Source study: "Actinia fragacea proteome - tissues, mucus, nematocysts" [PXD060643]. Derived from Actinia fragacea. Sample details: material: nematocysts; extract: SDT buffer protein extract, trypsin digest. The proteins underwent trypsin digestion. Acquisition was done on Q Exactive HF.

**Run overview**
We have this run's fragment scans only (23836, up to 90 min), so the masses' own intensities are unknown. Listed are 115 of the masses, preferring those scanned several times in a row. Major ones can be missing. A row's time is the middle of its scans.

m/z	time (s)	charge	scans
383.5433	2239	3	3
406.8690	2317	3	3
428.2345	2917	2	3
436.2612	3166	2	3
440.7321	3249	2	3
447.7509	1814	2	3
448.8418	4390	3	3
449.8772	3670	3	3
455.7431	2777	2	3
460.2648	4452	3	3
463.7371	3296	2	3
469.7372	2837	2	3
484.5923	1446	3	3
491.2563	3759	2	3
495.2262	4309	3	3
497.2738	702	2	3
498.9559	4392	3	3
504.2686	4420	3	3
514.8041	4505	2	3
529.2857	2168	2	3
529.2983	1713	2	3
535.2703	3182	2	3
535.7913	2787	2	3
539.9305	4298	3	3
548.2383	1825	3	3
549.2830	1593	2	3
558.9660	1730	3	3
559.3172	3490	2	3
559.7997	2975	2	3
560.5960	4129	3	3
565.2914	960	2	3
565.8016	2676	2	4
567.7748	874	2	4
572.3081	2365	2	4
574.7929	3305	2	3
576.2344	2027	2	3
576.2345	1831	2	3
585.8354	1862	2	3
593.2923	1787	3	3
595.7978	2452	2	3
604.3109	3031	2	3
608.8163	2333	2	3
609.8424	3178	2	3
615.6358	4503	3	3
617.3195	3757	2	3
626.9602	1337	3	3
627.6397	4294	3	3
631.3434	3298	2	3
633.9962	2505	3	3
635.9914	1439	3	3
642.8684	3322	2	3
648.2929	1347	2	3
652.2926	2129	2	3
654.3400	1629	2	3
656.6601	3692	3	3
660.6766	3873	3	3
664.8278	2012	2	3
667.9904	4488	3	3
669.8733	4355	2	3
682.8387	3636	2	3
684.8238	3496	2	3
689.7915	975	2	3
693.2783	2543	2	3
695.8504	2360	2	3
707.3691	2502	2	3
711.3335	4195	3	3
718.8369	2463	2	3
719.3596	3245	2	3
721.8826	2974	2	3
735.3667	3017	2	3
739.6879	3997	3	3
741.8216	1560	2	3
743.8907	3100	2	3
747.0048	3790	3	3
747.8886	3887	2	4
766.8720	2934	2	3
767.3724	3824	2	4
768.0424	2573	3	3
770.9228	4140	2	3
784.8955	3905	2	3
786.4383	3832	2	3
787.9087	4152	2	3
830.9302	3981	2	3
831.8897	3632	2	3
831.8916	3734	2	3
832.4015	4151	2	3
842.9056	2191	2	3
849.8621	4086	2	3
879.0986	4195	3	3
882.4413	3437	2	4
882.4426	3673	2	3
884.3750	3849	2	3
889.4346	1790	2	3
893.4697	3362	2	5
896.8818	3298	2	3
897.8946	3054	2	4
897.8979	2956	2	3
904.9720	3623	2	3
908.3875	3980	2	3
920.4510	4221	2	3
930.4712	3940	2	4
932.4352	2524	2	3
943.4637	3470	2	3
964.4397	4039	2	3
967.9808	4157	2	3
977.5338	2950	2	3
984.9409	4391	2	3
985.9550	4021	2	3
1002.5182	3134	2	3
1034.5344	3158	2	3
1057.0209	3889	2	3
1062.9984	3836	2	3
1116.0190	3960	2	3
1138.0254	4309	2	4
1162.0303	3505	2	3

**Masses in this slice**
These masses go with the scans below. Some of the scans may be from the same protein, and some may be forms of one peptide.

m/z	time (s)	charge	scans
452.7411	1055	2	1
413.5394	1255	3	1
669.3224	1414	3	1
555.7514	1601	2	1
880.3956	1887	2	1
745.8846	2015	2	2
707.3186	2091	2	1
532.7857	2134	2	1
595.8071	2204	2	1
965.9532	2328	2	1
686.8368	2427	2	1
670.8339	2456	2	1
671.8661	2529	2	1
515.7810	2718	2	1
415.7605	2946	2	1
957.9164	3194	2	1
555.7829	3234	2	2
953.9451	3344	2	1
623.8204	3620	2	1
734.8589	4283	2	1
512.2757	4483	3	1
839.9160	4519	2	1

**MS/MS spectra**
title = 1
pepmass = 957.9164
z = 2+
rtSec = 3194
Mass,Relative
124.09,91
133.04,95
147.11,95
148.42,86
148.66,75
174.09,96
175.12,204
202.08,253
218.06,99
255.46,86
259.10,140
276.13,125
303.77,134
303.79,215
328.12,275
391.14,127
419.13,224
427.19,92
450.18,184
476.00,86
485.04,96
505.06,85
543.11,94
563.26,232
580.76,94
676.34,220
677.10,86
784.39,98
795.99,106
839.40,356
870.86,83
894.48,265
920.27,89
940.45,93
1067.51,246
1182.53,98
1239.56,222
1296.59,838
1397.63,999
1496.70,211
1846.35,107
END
Rank 1: NSGC[Carbamidomethyl]VTGGDEVYLLC[Carbamidomethyl]DR
Confidence: near certain
Other contenders: n/a
From: Nuclear factor NF-kappa-B p105 subunit-like (LOC116300424, A0A6P8ICB3, Actinia tenebrosa)
Peak labels: 175.12 (y1), 450.18 (y3), 563.26 (y4), 676.34 (y5), 839.40 (y6), 1067.51 (y8), 1182.53 (y9), 1239.56 (y10), 1296.59 (y11), 1397.63 (y12), 1496.70 (y13), 202.08 (b2), 259.10 (b3), 419.13 (b4), 174.09 (a2), 391.14 (a4), 218.06 (internal GC[Carbamidomethyl]), 133.04 (immonium C(cam))

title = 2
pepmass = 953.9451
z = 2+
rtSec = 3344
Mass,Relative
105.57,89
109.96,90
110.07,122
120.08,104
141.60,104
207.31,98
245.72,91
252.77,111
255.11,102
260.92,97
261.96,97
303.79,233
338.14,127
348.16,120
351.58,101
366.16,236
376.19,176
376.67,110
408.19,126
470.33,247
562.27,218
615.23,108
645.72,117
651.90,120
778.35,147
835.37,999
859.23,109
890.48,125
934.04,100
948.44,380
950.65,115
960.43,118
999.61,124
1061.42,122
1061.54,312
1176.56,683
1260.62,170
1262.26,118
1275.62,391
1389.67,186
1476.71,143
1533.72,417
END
Rank 1: GGSTAGSNVDLLGSEWSGGR
Confidence: near certain
Other contenders: n/a
From: Lipoxygenase homology domain-containing protein 1-like (LOC116308302, A0A6P8J4E4, Actinia tenebrosa)
Peak labels: 376.19 (y4), 562.27 (y5), 778.35 (y7), 835.37 (y8), 948.44 (y9), 1061.54 (y10), 1176.56 (y11), 1275.62 (y12), 1389.67 (y13), 1476.71 (y14), 1533.72 (y15), 615.23 (b8-NH3)

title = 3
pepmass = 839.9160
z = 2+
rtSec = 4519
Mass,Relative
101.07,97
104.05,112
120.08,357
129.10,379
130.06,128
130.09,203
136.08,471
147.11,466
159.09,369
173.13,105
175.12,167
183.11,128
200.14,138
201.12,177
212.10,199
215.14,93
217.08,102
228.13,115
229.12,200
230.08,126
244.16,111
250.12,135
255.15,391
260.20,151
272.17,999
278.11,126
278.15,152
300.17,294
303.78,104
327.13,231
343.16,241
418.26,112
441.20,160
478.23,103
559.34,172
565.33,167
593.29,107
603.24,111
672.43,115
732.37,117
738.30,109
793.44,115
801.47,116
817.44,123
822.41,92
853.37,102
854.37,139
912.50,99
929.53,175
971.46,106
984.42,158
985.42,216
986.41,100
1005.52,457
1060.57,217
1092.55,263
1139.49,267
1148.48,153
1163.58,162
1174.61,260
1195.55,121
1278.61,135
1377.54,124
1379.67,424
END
Rank 1: WLTDASPDLDFTAVK
Confidence: very likely
Other contenders: n/a
From: Lipoxygenase homology domain-containing protein 1-like (LOC116308302, A0A6P8J4E4, Actinia tenebrosa)
Peak labels: 147.11 (y1), 418.26 (y4), 565.33 (y5), 793.44 (y7), 1005.52 (y9), 1092.55 (y10), 1163.58 (y11), 1278.61 (y12), 1379.67 (y13), 300.17 (b2), 129.10 (y1-H2O), 130.09 (y1-NH3), 272.17 (a2), 441.20 (internal PDLD), 120.08 (immonium F), 159.09 (immonium W)

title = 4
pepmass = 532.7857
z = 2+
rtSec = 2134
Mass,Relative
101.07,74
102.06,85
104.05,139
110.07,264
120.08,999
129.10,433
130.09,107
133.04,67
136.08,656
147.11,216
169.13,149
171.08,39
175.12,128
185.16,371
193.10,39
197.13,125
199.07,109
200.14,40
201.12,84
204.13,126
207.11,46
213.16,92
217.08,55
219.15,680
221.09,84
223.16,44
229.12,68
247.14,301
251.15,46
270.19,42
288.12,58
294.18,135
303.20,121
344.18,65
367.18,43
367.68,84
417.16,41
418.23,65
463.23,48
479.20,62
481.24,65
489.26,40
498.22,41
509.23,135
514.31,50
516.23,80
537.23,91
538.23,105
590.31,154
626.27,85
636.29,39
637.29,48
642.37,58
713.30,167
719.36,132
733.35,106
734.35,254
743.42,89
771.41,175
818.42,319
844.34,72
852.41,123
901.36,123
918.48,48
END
Rank 1: FVVETADVGK
Confidence: near certain
Other contenders: n/a
From: Lipoxygenase homology domain-containing protein 1-like (LOC116308302, A0A6P8J4E4, Actinia tenebrosa)
Peak labels: 147.11 (y1), 204.13 (y2), 303.20 (y3), 418.23 (y4), 489.26 (y5), 590.31 (y6), 719.36 (y7), 818.42 (y8), 247.14 (b2), 129.10 (y1-H2O), 130.09 (y1-NH3), 219.15 (a2), 288.12 (internal TAD), 417.16 (internal ETAD), 102.06 (immonium E), 120.08 (immonium F)

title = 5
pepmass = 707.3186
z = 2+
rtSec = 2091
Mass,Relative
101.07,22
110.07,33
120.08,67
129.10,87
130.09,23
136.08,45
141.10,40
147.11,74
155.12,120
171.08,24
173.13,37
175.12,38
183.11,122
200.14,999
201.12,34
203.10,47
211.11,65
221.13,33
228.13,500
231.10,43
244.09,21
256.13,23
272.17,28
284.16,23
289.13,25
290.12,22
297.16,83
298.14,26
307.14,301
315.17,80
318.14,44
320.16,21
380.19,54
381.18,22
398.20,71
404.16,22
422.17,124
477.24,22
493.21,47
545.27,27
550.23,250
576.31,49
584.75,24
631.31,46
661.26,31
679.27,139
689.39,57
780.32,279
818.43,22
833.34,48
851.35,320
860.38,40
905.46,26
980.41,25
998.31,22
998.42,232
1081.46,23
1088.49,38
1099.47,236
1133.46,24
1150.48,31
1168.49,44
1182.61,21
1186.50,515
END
Rank 1: NLSTFATEGADC[Carbamidomethyl]K
Confidence: near certain
Other contenders: n/a
From: ES1 protein homolog, mitochondrial-like (LOC116292009, A0A6P8HR42, Actinia tenebrosa)
Peak labels: 147.11 (y1), 307.14 (y2), 422.17 (y3), 493.21 (y4), 550.23 (y5), 679.27 (y6), 780.32 (y7), 851.35 (y8), 998.42 (y9), 1099.47 (y10), 1186.50 (y11), 228.13 (b2), 315.17 (b3), 129.10 (y1-H2O), 130.09 (y1-NH3), 289.13 (y2-H2O), 290.12 (y2-NH3), 404.16 (y3-H2O), 661.26 (y6-H2O), 833.34 (y8-H2O), 980.41 (y9-H2O), 1081.46 (y10-H2O), 1168.49 (y11-H2O), 584.75 (y11-H2O++), 211.11 (b2-NH3), 297.16 (b3-H2O), 298.14 (b3-NH3), 398.20 (b4-H2O), 545.27 (b5-H2O), 200.14 (a2), 173.13 (internal LS-CO), 183.11 (internal LS-H2O), 201.12 (internal LS), 203.10 (internal TE-CO), 231.10 (internal TE), 244.09 (internal GAD), 320.16 (internal TFA), 120.08 (immonium F)

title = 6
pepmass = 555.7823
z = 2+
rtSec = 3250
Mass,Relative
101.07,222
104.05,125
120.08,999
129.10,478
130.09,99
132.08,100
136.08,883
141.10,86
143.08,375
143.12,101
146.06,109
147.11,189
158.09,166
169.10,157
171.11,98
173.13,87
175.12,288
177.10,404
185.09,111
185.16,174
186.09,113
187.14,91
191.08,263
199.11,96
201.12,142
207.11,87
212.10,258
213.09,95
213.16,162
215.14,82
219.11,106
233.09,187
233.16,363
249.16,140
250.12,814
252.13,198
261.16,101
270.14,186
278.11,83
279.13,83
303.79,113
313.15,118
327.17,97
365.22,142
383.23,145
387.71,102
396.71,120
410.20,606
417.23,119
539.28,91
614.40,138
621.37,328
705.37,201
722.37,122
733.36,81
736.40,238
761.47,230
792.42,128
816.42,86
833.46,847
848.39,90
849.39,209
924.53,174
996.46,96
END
Rank 1: NYPDFVSLR
Confidence: near certain
Other contenders: n/a
From: H(+)-transporting two-sector ATPase (LOC116298244, A0A6P8IB06, Actinia tenebrosa)
Peak labels: 175.12 (y1), 621.37 (y5), 736.40 (y6), 833.46 (y7), 417.23 (y7++), 278.11 (b2), 158.09 (y1-NH3), 816.42 (y7-NH3), 250.12 (a2), 120.08 (immonium F), 136.08 (immonium Y)

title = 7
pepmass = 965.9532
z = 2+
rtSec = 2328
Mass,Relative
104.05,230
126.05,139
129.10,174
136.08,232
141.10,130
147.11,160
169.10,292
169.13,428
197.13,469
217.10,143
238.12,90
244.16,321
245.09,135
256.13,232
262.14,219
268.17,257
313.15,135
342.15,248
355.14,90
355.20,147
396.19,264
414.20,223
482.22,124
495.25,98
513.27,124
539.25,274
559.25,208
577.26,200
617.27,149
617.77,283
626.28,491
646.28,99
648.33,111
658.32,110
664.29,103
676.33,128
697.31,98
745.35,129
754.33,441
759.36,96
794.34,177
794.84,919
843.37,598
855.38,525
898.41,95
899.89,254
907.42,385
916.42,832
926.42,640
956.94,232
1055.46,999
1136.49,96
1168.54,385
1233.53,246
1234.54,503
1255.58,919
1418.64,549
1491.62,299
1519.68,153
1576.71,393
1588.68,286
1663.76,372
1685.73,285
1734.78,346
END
Rank 1: VPASGTYSIEATGASGGYDK
Confidence: likely
Other contenders: n/a
Peak labels: 147.11 (y1), 262.14 (y2), 482.22 (y4), 539.25 (y5), 626.28 (y6), 697.31 (y7), 754.33 (y8), 855.38 (y9), 926.42 (y10), 1055.46 (y11), 1168.54 (y12), 1255.58 (y13), 1418.64 (y14), 1519.68 (y15), 1576.71 (y16), 1734.78 (y18), 916.42 (y19++), 197.13 (b2), 268.17 (b3), 355.20 (b4), 513.27 (b6), 676.33 (b7), 129.10 (y1-H2O), 907.42 (y19-H2O++), 495.25 (b6-H2O), 658.32 (b7-H2O), 745.35 (b8-H2O), 169.13 (a2), 648.33 (a7), 956.94 (p-H2O++), 141.10 (internal PA-CO), 169.10 (internal PA), 238.12 (internal PAS-H2O), 256.13 (internal PAS), 313.15 (internal PASG), 414.20 (internal PASGT), 577.26 (internal PASGTY), 136.08 (immonium Y)

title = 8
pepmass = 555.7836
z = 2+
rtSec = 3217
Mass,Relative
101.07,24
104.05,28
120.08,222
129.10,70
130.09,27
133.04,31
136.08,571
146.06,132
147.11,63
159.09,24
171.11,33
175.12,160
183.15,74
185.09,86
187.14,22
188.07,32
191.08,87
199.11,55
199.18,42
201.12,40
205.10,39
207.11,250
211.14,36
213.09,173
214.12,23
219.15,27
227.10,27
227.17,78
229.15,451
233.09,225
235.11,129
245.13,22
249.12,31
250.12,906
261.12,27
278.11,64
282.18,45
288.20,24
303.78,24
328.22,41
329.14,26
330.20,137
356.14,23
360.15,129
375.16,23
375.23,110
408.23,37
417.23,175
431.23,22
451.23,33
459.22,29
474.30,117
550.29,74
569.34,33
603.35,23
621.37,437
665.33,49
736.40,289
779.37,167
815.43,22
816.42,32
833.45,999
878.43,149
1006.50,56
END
The same precursor as scan 6. The peaks in common include that scan's b2, y1, y5, y6, y7 and y7++.
Rank 1: NYPDFVSLR
Confidence: near certain
Other contenders: n/a
From: H(+)-transporting two-sector ATPase (LOC116298244, A0A6P8IB06, Actinia tenebrosa)
Peak labels: 175.12 (y1), 288.20 (y2), 375.23 (y3), 474.30 (y4), 621.37 (y5), 736.40 (y6), 833.45 (y7), 417.23 (y7++), 278.11 (b2), 375.16 (b3), 815.43 (y7-H2O), 816.42 (y7-NH3), 250.12 (a2), 185.09 (internal PD-CO), 201.12 (internal SL), 213.09 (internal PD), 261.12 (internal YP), 360.15 (internal PDF), 459.22 (internal PDFV), 120.08 (immonium F), 136.08 (immonium Y)

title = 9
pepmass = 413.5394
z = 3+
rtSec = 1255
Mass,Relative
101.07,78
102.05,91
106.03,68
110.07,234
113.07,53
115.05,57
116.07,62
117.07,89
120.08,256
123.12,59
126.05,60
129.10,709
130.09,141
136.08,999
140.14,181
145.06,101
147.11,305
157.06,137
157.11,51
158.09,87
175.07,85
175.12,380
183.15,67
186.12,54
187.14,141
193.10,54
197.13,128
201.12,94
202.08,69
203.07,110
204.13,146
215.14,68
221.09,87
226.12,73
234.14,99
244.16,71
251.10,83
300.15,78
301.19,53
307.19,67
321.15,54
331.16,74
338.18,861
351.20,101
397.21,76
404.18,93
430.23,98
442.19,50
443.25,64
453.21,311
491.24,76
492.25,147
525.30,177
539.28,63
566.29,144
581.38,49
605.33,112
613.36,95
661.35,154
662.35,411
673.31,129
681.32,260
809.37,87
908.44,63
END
Rank 1: SDKVQDLDYR
Confidence: near certain
Other contenders: n/a
From: Lipoxygenase homology domain-containing protein 1-like (LOC116308302, A0A6P8J4E4, Actinia tenebrosa)
Peak labels: 175.12 (y1), 338.18 (y2), 453.21 (y3), 566.29 (y4), 681.32 (y5), 809.37 (y6), 908.44 (y7), 203.07 (b2), 331.16 (b3), 430.23 (b4), 673.31 (b6), 157.11 (y1-H2O), 158.09 (y1-NH3), 321.15 (y2-NH3), 175.07 (a2), 101.07 (immonium Q), 136.08 (immonium Y)

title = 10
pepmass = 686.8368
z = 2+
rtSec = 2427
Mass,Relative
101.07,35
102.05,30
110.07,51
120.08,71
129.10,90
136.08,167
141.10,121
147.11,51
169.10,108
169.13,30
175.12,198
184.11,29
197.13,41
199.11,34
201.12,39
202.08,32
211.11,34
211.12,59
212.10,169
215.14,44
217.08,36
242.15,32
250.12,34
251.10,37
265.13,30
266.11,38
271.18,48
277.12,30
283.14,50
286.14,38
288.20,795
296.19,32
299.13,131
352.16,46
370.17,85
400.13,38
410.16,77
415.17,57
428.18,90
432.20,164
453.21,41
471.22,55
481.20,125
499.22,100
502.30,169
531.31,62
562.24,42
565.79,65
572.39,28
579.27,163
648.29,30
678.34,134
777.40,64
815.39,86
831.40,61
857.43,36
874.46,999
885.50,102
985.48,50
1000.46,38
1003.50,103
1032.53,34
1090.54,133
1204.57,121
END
Rank 1: APNSEPVVFPC[Carbamidomethyl]R
Confidence: near certain
Other contenders: n/a
From: Lipoxygenase homology domain-containing protein 1-like (LOC116308302, A0A6P8J4E4, Actinia tenebrosa)
Peak labels: 175.12 (y1), 432.20 (y3), 579.27 (y4), 678.34 (y5), 777.40 (y6), 874.46 (y7), 1003.50 (y8), 1090.54 (y9), 1204.57 (y10), 169.10 (b2), 283.14 (b3), 370.17 (b4), 499.22 (b5), 415.17 (y3-NH3), 562.24 (y4-NH3), 857.43 (y7-NH3), 985.48 (y8-H2O), 265.13 (b3-H2O), 266.11 (b3-NH3), 352.16 (b4-H2O), 481.20 (b5-H2O), 141.10 (a2), 471.22 (a5), 169.13 (internal PV-CO), 184.11 (internal PN-CO), 197.13 (internal PV), 202.08 (internal NS), 212.10 (internal PN), 217.08 (internal SE), 296.19 (internal PVV), 299.13 (internal PNS), 428.18 (internal PNSE), 102.05 (immonium E), 120.08 (immonium F)

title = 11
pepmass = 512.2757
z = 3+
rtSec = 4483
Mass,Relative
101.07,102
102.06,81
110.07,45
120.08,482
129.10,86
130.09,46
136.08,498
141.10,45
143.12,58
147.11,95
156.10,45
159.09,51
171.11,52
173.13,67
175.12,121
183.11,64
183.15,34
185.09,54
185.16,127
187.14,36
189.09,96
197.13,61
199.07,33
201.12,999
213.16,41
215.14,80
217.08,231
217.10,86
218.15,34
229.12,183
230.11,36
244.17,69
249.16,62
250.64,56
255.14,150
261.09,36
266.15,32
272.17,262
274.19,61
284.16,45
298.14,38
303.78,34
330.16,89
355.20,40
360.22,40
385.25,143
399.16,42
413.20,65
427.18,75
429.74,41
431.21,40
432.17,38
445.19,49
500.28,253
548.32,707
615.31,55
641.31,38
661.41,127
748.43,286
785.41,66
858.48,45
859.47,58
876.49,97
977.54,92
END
Rank 1: DISELTQSIYIPR
Confidence: near certain
Other contenders: n/a
From: H(+)-transporting two-sector ATPase (LOC116298244, A0A6P8IB06, Actinia tenebrosa)
Peak labels: 175.12 (y1), 272.17 (y2), 385.25 (y3), 548.32 (y4), 661.41 (y5), 748.43 (y6), 876.49 (y7), 977.54 (y8), 229.12 (b2), 445.19 (b4), 255.14 (y2-NH3), 266.15 (y4-NH3++), 858.48 (y7-H2O), 859.47 (y7-NH3), 429.74 (y7-H2O++), 298.14 (b3-H2O), 427.18 (b4-H2O), 641.31 (b6-H2O), 201.12 (a2), 187.14 (internal LT-CO), 189.09 (internal SE-CO), 197.13 (internal LT-H2O), 199.07 (internal SE-H2O), 215.14 (internal LT), 217.08 (internal SE), 230.11 (internal TQ), 330.16 (internal ISE), 431.21 (internal SELT), 101.07 (immonium Q), 102.06 (immonium E), 136.08 (immonium Y)

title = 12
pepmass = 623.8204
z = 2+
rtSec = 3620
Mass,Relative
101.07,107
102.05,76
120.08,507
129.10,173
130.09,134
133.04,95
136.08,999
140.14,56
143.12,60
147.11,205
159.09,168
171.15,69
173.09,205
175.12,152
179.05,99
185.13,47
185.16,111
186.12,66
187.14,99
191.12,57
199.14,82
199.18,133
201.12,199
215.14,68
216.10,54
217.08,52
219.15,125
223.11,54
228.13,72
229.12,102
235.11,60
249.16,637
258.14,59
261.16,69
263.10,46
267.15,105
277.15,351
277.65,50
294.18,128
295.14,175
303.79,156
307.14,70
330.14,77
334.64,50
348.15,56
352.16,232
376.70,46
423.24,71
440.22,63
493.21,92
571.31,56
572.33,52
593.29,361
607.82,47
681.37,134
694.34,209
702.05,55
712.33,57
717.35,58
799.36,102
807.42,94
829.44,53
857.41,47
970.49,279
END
Rank 1: YLYLTPSDFK
Confidence: near certain
Other contenders: n/a
From: Acetyl-CoA carboxylase-like (LOC116308041, A0A6P8J2P2, Actinia tenebrosa)
Peak labels: 147.11 (y1), 294.18 (y2), 593.29 (y5), 694.34 (y6), 807.42 (y7), 970.49 (y8), 277.15 (b2), 440.22 (b3), 129.10 (y1-H2O), 130.09 (y1-NH3), 249.16 (a2), 187.14 (internal LT-CO), 215.14 (internal LT), 235.11 (internal DF-CO), 263.10 (internal DF), 120.08 (immonium F), 136.08 (immonium Y)

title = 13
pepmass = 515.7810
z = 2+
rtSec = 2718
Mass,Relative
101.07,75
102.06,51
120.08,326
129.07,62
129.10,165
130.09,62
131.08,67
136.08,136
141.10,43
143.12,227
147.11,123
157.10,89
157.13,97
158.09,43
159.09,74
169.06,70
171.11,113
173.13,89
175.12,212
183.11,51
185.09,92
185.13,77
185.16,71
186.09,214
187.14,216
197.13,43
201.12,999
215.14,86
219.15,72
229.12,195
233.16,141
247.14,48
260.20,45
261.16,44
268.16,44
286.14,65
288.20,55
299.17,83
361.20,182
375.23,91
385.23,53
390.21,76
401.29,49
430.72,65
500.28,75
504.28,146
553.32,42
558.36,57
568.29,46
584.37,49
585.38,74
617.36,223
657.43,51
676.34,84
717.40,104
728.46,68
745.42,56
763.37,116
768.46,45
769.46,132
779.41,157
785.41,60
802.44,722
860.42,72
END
Rank 1: DIGQLESIR
Confidence: near certain
Other contenders: n/a
From: Lipoxygenase homology domain-containing protein 1-like (LOC116308302, A0A6P8J4E4, Actinia tenebrosa)
Peak labels: 175.12 (y1), 288.20 (y2), 375.23 (y3), 504.28 (y4), 617.36 (y5), 745.42 (y6), 802.44 (y7), 229.12 (b2), 286.14 (b3), 158.09 (y1-NH3), 785.41 (y7-NH3), 201.12 (a2), 299.17 (internal IGQ), 101.07 (immonium Q), 102.06 (immonium E)

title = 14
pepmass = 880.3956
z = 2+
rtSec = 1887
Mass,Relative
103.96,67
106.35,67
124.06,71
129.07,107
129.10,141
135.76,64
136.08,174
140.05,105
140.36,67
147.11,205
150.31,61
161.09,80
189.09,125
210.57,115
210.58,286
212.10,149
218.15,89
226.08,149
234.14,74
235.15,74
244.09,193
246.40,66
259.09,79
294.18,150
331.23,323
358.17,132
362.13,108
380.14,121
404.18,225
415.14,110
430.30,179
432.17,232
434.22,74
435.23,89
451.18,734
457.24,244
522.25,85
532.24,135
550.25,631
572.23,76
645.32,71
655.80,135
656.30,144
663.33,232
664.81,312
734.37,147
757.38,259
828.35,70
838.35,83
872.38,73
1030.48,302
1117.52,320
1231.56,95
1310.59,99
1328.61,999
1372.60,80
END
Rank 1: TSNEPNSGTDSNVYFK
Confidence: near certain
Other contenders: n/a
From: Lipoxygenase homology domain-containing protein 1-like (LOC116308302, A0A6P8J4E4, Actinia tenebrosa)
Peak labels: 147.11 (y1), 294.18 (y2), 457.24 (y3), 757.38 (y6), 1030.48 (y9), 1117.52 (y10), 1231.56 (y11), 1328.61 (y12), 664.81 (y12++), 189.09 (b2), 432.17 (b4), 129.10 (y1-H2O), 550.25 (y10-H2O++), 1310.59 (y12-H2O), 655.80 (y12-H2O++), 656.30 (y12-NH3++), 415.14 (b4-NH3), 161.09 (a2), 404.18 (a4), 212.10 (internal PN), 226.08 (internal NE-H2O), 244.09 (internal NE), 572.23 (internal PNSGTD), 136.08 (immonium Y)

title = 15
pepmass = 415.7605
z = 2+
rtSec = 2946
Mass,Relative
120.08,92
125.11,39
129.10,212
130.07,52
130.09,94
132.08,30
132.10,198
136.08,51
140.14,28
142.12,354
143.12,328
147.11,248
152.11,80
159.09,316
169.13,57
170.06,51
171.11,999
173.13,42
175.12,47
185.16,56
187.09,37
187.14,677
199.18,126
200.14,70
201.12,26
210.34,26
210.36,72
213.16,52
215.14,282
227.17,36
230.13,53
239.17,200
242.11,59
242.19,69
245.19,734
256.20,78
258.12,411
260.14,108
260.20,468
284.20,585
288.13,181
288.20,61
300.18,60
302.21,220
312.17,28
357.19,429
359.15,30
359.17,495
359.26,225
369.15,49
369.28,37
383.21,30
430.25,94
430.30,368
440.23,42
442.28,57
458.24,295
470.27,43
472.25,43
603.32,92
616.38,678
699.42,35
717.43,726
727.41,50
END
Rank 1: ITWAVIK
Confidence: near certain
Other contenders: n/a
From: H(+)-transporting two-sector ATPase (LOC116298244, A0A6P8IB06, Actinia tenebrosa)
Peak labels: 147.11 (y1), 260.20 (y2), 359.26 (y3), 430.30 (y4), 616.38 (y5), 717.43 (y6), 215.14 (b2), 472.25 (b4), 129.10 (y1-H2O), 130.09 (y1-NH3), 242.19 (y2-H2O), 300.18 (y5-NH3++), 699.42 (y6-H2O), 383.21 (b3-H2O), 187.14 (a2), 284.20 (internal AVI), 357.19 (internal WAV), 359.17 (internal TWA), 458.24 (internal TWAV), 470.27 (internal WAVI), 159.09 (immonium W)

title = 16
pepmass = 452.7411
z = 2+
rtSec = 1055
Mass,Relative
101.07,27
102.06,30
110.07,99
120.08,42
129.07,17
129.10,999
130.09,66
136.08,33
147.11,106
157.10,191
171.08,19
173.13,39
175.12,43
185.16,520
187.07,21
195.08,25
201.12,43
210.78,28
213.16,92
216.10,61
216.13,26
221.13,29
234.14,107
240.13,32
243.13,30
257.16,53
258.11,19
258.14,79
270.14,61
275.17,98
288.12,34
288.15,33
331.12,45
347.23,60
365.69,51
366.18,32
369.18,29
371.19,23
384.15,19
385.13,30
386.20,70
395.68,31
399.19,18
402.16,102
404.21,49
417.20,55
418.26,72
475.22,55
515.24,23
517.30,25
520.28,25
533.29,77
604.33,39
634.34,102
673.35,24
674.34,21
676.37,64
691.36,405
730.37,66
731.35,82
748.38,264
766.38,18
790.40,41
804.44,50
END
Rank 1: GVNTDALSK
Confidence: near certain
Other contenders: n/a
From: H(+)-transporting two-sector ATPase (LOC116298244, A0A6P8IB06, Actinia tenebrosa)
Peak labels: 147.11 (y1), 234.14 (y2), 347.23 (y3), 418.26 (y4), 533.29 (y5), 634.34 (y6), 748.38 (y7), 157.10 (b2), 130.09 (y1-NH3), 216.13 (y2-H2O), 201.12 (y4-NH3++), 258.14 (y5-H2O++), 730.37 (y7-H2O), 731.35 (y7-NH3), 365.69 (y7-H2O++), 366.18 (y7-NH3++), 129.10 (a2), 187.07 (internal DA), 216.10 (internal NT), 288.12 (internal TDA), 331.12 (internal NTD), 402.16 (internal NTDA)
Probably mixed in: VISSIEQK, charge 2, m/z 452.26; its peaks: 213.16 (b2), 275.17 (y2), 404.21 (y3), 517.30 (y4), 604.33 (y5), 691.36 (y6), 804.44 (y7)

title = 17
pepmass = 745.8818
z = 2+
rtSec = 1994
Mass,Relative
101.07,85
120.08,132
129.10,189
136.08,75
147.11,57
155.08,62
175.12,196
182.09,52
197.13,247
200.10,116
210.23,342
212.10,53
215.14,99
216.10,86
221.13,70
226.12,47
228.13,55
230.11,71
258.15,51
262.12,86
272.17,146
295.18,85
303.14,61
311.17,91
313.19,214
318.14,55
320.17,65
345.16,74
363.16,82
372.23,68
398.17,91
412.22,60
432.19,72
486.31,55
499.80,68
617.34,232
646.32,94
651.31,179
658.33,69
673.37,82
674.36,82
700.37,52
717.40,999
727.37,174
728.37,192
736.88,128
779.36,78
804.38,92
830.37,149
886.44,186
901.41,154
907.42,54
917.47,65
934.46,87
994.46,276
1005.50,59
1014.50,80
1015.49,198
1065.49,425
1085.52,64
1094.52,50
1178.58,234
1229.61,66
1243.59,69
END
Rank 1: QALLASQQPSYER
Confidence: near certain
Other contenders: n/a
From: Acetyl-CoA carboxylase-like (LOC116308041, A0A6P8J2P2, Actinia tenebrosa)
Peak labels: 175.12 (y1), 651.31 (y5), 779.36 (y6), 907.42 (y7), 994.46 (y8), 1065.49 (y9), 1178.58 (y10), 200.10 (b2), 313.19 (b3), 182.09 (b2-H2O), 295.18 (b3-H2O), 101.07 (a1), 736.88 (p-H2O++), 136.08 (immonium Y)

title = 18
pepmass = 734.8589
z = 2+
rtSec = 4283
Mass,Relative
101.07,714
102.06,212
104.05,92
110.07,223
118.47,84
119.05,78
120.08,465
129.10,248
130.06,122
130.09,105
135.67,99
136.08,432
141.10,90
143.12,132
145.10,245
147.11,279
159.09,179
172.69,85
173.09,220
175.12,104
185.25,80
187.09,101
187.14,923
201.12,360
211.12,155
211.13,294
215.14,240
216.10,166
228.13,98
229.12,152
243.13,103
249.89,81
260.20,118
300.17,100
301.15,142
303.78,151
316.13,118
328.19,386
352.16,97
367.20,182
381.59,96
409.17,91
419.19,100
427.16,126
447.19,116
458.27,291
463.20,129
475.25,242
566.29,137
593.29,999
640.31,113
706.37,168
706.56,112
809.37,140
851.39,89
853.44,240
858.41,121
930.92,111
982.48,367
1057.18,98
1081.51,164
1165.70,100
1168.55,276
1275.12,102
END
Rank 1: TAQWEFIPEGYK
Confidence: near certain
Other contenders: n/a
From: H(+)-transporting two-sector ATPase (LOC116298244, A0A6P8IB06, Actinia tenebrosa)
Peak labels: 147.11 (y1), 367.20 (y3), 593.29 (y5), 706.37 (y6), 853.44 (y7), 982.48 (y8), 173.09 (b2), 301.15 (b3), 129.10 (y1-H2O), 130.09 (y1-NH3), 640.31 (y10-NH3++), 858.41 (b7-H2O), 145.10 (a2), 447.19 (internal PEGY), 463.20 (internal WEF), 101.07 (immonium Q), 102.06 (immonium E), 120.08 (immonium F), 136.08 (immonium Y), 159.09 (immonium W)

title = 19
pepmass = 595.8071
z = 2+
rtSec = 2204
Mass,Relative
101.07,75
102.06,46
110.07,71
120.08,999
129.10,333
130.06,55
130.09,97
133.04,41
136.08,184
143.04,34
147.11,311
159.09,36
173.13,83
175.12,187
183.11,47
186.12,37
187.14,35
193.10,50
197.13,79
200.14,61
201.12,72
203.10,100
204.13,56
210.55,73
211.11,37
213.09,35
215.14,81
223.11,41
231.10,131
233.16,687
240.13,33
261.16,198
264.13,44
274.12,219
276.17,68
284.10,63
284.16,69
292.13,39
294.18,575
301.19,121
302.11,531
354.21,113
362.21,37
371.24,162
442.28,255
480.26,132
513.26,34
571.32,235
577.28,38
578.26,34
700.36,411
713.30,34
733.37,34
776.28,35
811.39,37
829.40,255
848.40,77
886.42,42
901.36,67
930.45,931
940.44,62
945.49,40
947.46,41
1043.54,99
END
Rank 1: FLTEEEAPVR
Confidence: near certain
Other contenders: n/a
From: Sorting nexin-5-like (LOC116303291, A0A6P8IP58, Actinia tenebrosa)
Peak labels: 175.12 (y1), 371.24 (y3), 442.28 (y4), 571.32 (y5), 700.36 (y6), 829.40 (y7), 930.45 (y8), 1043.54 (y9), 261.16 (b2), 362.21 (b3), 354.21 (y3-NH3), 811.39 (y7-H2O), 513.26 (y9-H2O++), 233.16 (a2), 187.14 (internal LT-CO), 197.13 (internal PV), 203.10 (internal TE-CO), 213.09 (internal TE-H2O), 215.14 (internal LT), 231.10 (internal TE), 102.06 (immonium E), 120.08 (immonium F)

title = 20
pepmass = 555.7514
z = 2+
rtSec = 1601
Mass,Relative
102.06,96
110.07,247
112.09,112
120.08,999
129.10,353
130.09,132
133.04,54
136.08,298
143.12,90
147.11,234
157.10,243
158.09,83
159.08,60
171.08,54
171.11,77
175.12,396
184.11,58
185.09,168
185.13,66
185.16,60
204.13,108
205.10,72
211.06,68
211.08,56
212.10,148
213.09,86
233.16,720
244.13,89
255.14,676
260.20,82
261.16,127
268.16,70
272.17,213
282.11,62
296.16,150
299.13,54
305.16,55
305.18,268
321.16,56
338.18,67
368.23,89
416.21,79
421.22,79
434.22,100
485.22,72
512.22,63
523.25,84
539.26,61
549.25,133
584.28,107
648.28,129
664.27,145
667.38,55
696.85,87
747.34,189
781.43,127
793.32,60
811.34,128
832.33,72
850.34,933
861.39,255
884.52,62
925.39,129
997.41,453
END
Rank 1: IFGEDDETGK
Confidence: near certain
Other contenders: n/a
From: Lipoxygenase homology domain-containing protein 1-like (LOC116308302, A0A6P8J4E4, Actinia tenebrosa)
Peak labels: 147.11 (y1), 204.13 (y2), 305.18 (y3), 434.22 (y4), 549.25 (y5), 664.27 (y6), 793.32 (y7), 850.34 (y8), 997.41 (y9), 261.16 (b2), 129.10 (y1-H2O), 130.09 (y1-NH3), 416.21 (y4-H2O), 832.33 (y8-H2O), 233.16 (a2), 159.08 (internal TG), 205.10 (internal FG), 102.06 (immonium E), 120.08 (immonium F)

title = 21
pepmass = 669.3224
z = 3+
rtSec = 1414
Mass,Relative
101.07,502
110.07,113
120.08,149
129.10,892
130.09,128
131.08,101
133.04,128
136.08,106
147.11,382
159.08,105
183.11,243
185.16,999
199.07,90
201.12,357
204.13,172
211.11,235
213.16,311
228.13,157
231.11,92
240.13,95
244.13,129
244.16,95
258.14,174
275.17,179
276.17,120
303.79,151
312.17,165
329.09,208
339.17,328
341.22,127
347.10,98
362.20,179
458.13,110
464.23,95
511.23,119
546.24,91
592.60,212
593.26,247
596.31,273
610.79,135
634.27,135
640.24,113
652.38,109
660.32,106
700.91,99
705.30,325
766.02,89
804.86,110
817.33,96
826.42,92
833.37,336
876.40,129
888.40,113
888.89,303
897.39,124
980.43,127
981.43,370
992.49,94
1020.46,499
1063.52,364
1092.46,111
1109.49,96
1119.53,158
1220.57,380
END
Rank 1: VIQGC[Carbamidomethyl]EVTVGQDKDDGTGK
Confidence: near certain
Other contenders: n/a
From: ES1 protein homolog, mitochondrial-like (LOC116292009, A0A6P8HR42, Actinia tenebrosa)
Peak labels: 147.11 (y1), 204.13 (y2), 362.20 (y4), 1020.46 (y10), 1119.53 (y11), 1220.57 (y12), 610.79 (y12++), 660.32 (y13++), 804.86 (y15++), 833.37 (y16++), 897.39 (y17++), 213.16 (b2), 341.22 (b3), 129.10 (y1-H2O), 130.09 (y1-NH3), 888.40 (y17-H2O++), 888.89 (y17-NH3++), 185.16 (a2), 240.13 (internal TVG-H2O), 258.14 (internal TVG), 329.09 (internal GC[Carbamidomethyl]E-H2O), 347.10 (internal GC[Carbamidomethyl]E), 101.07 (immonium Q), 133.04 (immonium C(cam))

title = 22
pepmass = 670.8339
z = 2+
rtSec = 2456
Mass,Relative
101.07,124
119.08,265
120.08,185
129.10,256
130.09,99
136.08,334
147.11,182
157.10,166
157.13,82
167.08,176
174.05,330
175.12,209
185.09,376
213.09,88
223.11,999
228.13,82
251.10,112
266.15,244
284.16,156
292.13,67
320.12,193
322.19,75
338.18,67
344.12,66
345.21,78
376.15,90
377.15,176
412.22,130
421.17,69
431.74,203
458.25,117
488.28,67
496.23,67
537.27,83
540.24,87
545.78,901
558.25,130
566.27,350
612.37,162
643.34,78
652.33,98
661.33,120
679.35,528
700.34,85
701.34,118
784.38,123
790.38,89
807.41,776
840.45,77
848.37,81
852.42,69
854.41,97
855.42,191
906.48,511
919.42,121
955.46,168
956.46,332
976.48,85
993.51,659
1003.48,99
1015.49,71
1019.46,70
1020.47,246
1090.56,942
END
Rank 1: SYPSVQLNNYR
Confidence: near certain
Other contenders: n/a
From: Nuclear factor NF-kappa-B p105 subunit-like (LOC116300424, A0A6P8ICB3, Actinia tenebrosa)
Peak labels: 175.12 (y1), 338.18 (y2), 566.27 (y4), 679.35 (y5), 807.41 (y6), 906.48 (y7), 993.51 (y8), 1090.56 (y9), 545.78 (y9++), 251.10 (b2), 1003.48 (b9), 790.38 (y6-NH3), 976.48 (y8-NH3), 537.27 (y9-NH3++), 223.11 (a2), 157.10 (internal PS-CO), 167.08 (internal PS-H2O), 185.09 (internal PS), 228.13 (internal VQ), 266.15 (internal PSV-H2O), 284.16 (internal PSV), 412.22 (internal PSVQ), 101.07 (immonium Q), 136.08 (immonium Y)

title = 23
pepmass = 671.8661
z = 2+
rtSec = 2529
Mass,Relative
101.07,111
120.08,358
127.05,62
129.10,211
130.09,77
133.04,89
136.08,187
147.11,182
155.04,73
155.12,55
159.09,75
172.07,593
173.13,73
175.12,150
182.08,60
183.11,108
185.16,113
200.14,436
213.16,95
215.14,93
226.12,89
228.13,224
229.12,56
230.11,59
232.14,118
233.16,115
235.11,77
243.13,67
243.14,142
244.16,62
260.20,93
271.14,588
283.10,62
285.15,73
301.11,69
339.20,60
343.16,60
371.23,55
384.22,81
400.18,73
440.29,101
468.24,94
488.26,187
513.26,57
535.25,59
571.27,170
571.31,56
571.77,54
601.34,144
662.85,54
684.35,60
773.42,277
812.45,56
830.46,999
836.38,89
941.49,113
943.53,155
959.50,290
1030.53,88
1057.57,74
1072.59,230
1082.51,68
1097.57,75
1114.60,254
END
Rank 1: GNVLEPSGTVEIK
Confidence: near certain
Other contenders: n/a
From: Acetyl-CoA carboxylase-like (LOC116308041, A0A6P8J2P2, Actinia tenebrosa)
Peak labels: 147.11 (y1), 260.20 (y2), 830.46 (y8), 959.50 (y9), 1072.59 (y10), 172.07 (b2), 271.14 (b3), 384.22 (b4), 513.26 (b5), 129.10 (y1-H2O), 130.09 (y1-NH3), 371.23 (y3-H2O), 812.45 (y8-H2O), 941.49 (y9-H2O), 155.04 (b2-NH3), 243.14 (a3), 662.85 (p-H2O++), 343.16 (internal PSGT), 571.27 (internal PSGTVE)

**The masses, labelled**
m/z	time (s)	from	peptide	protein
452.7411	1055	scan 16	GVNTDALSK	H(+)-transporting two-sector ATPase (A0A6P8IB06)
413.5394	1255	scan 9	SDKVQDLDYR	Lipoxygenase homology domain-containing protein 1-like (A0A6P8J4E4)
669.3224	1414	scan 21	VIQGC[Carbamidomethyl]EVTVGQDKDDGTGK	ES1 protein homolog, mitochondrial-like (A0A6P8HR42)
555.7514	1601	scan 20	IFGEDDETGK	Lipoxygenase homology domain-containing protein 1-like (A0A6P8J4E4)
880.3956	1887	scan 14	TSNEPNSGTDSNVYFK	Lipoxygenase homology domain-containing protein 1-like (A0A6P8J4E4)
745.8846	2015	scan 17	QALLASQQPSYER	Acetyl-CoA carboxylase-like (A0A6P8J2P2)
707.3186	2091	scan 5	NLSTFATEGADC[Carbamidomethyl]K	ES1 protein homolog, mitochondrial-like (A0A6P8HR42)
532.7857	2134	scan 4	FVVETADVGK	Lipoxygenase homology domain-containing protein 1-like (A0A6P8J4E4)
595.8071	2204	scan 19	FLTEEEAPVR	Sorting nexin-5-like (A0A6P8IP58)
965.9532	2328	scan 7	VPASGTYSIEATGASGGYDK (uncertain)	-
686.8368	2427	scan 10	APNSEPVVFPC[Carbamidomethyl]R	Lipoxygenase homology domain-containing protein 1-like (A0A6P8J4E4)
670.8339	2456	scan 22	SYPSVQLNNYR	Nuclear factor NF-kappa-B p105 subunit-like (A0A6P8ICB3)
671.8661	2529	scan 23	GNVLEPSGTVEIK	Acetyl-CoA carboxylase-like (A0A6P8J2P2)
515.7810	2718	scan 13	DIGQLESIR	Lipoxygenase homology domain-containing protein 1-like (A0A6P8J4E4)
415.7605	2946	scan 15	ITWAVIK	H(+)-transporting two-sector ATPase (A0A6P8IB06)
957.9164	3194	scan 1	NSGC[Carbamidomethyl]VTGGDEVYLLC[Carbamidomethyl]DR	Nuclear factor NF-kappa-B p105 subunit-like (A0A6P8ICB3)
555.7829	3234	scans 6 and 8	NYPDFVSLR	H(+)-transporting two-sector ATPase (A0A6P8IB06)
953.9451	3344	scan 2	GGSTAGSNVDLLGSEWSGGR	Lipoxygenase homology domain-containing protein 1-like (A0A6P8J4E4)
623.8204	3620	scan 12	YLYLTPSDFK	Acetyl-CoA carboxylase-like (A0A6P8J2P2)
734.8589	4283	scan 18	TAQWEFIPEGYK	H(+)-transporting two-sector ATPase (A0A6P8IB06)
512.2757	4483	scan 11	DISELTQSIYIPR	H(+)-transporting two-sector ATPase (A0A6P8IB06)
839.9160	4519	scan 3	WLTDASPDLDFTAVK	Lipoxygenase homology domain-containing protein 1-like (A0A6P8J4E4)

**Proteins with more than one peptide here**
- Scans 1 and 22: 2 peptides of Nuclear factor NF-kappa-B p105 subunit-like (LOC116300424, A0A6P8ICB3, Actinia tenebrosa). These scans cover residues 81-91 and 281-297 of its 859 residues.
- Scans 2, 3, 4, 9, 10, 13, 14 and 20: 8 peptides of Lipoxygenase homology domain-containing protein 1-like (LOC116308302, A0A6P8J4E4, Actinia tenebrosa). These scans cover residues 902-913, 1294-1303, 1359-1367, 1402-1416, 1446-1455, 1605-1614, 1712-1727 and 2391-2410 of its 2472 residues.
- Scans 5 and 21: 2 peptides of ES1 protein homolog, mitochondrial-like (LOC116292009, A0A6P8HR42, Actinia tenebrosa). These scans cover residues 124-136 and 168-186 of its 250 residues.
- Scans 6, 8, 11, 15, 16 and 18: 5 peptides of H(+)-transporting two-sector ATPase (LOC116298244, A0A6P8IB06, Actinia tenebrosa). These scans cover residues 113-146, 472-480 and 569-575 of its 621 residues.
- Scans 12, 17 and 23: 3 peptides of Acetyl-CoA carboxylase-like (LOC116308041, A0A6P8J2P2, Actinia tenebrosa). These scans cover residues 552-564, 1209-1218 and 1574-1586 of its 1813 residues.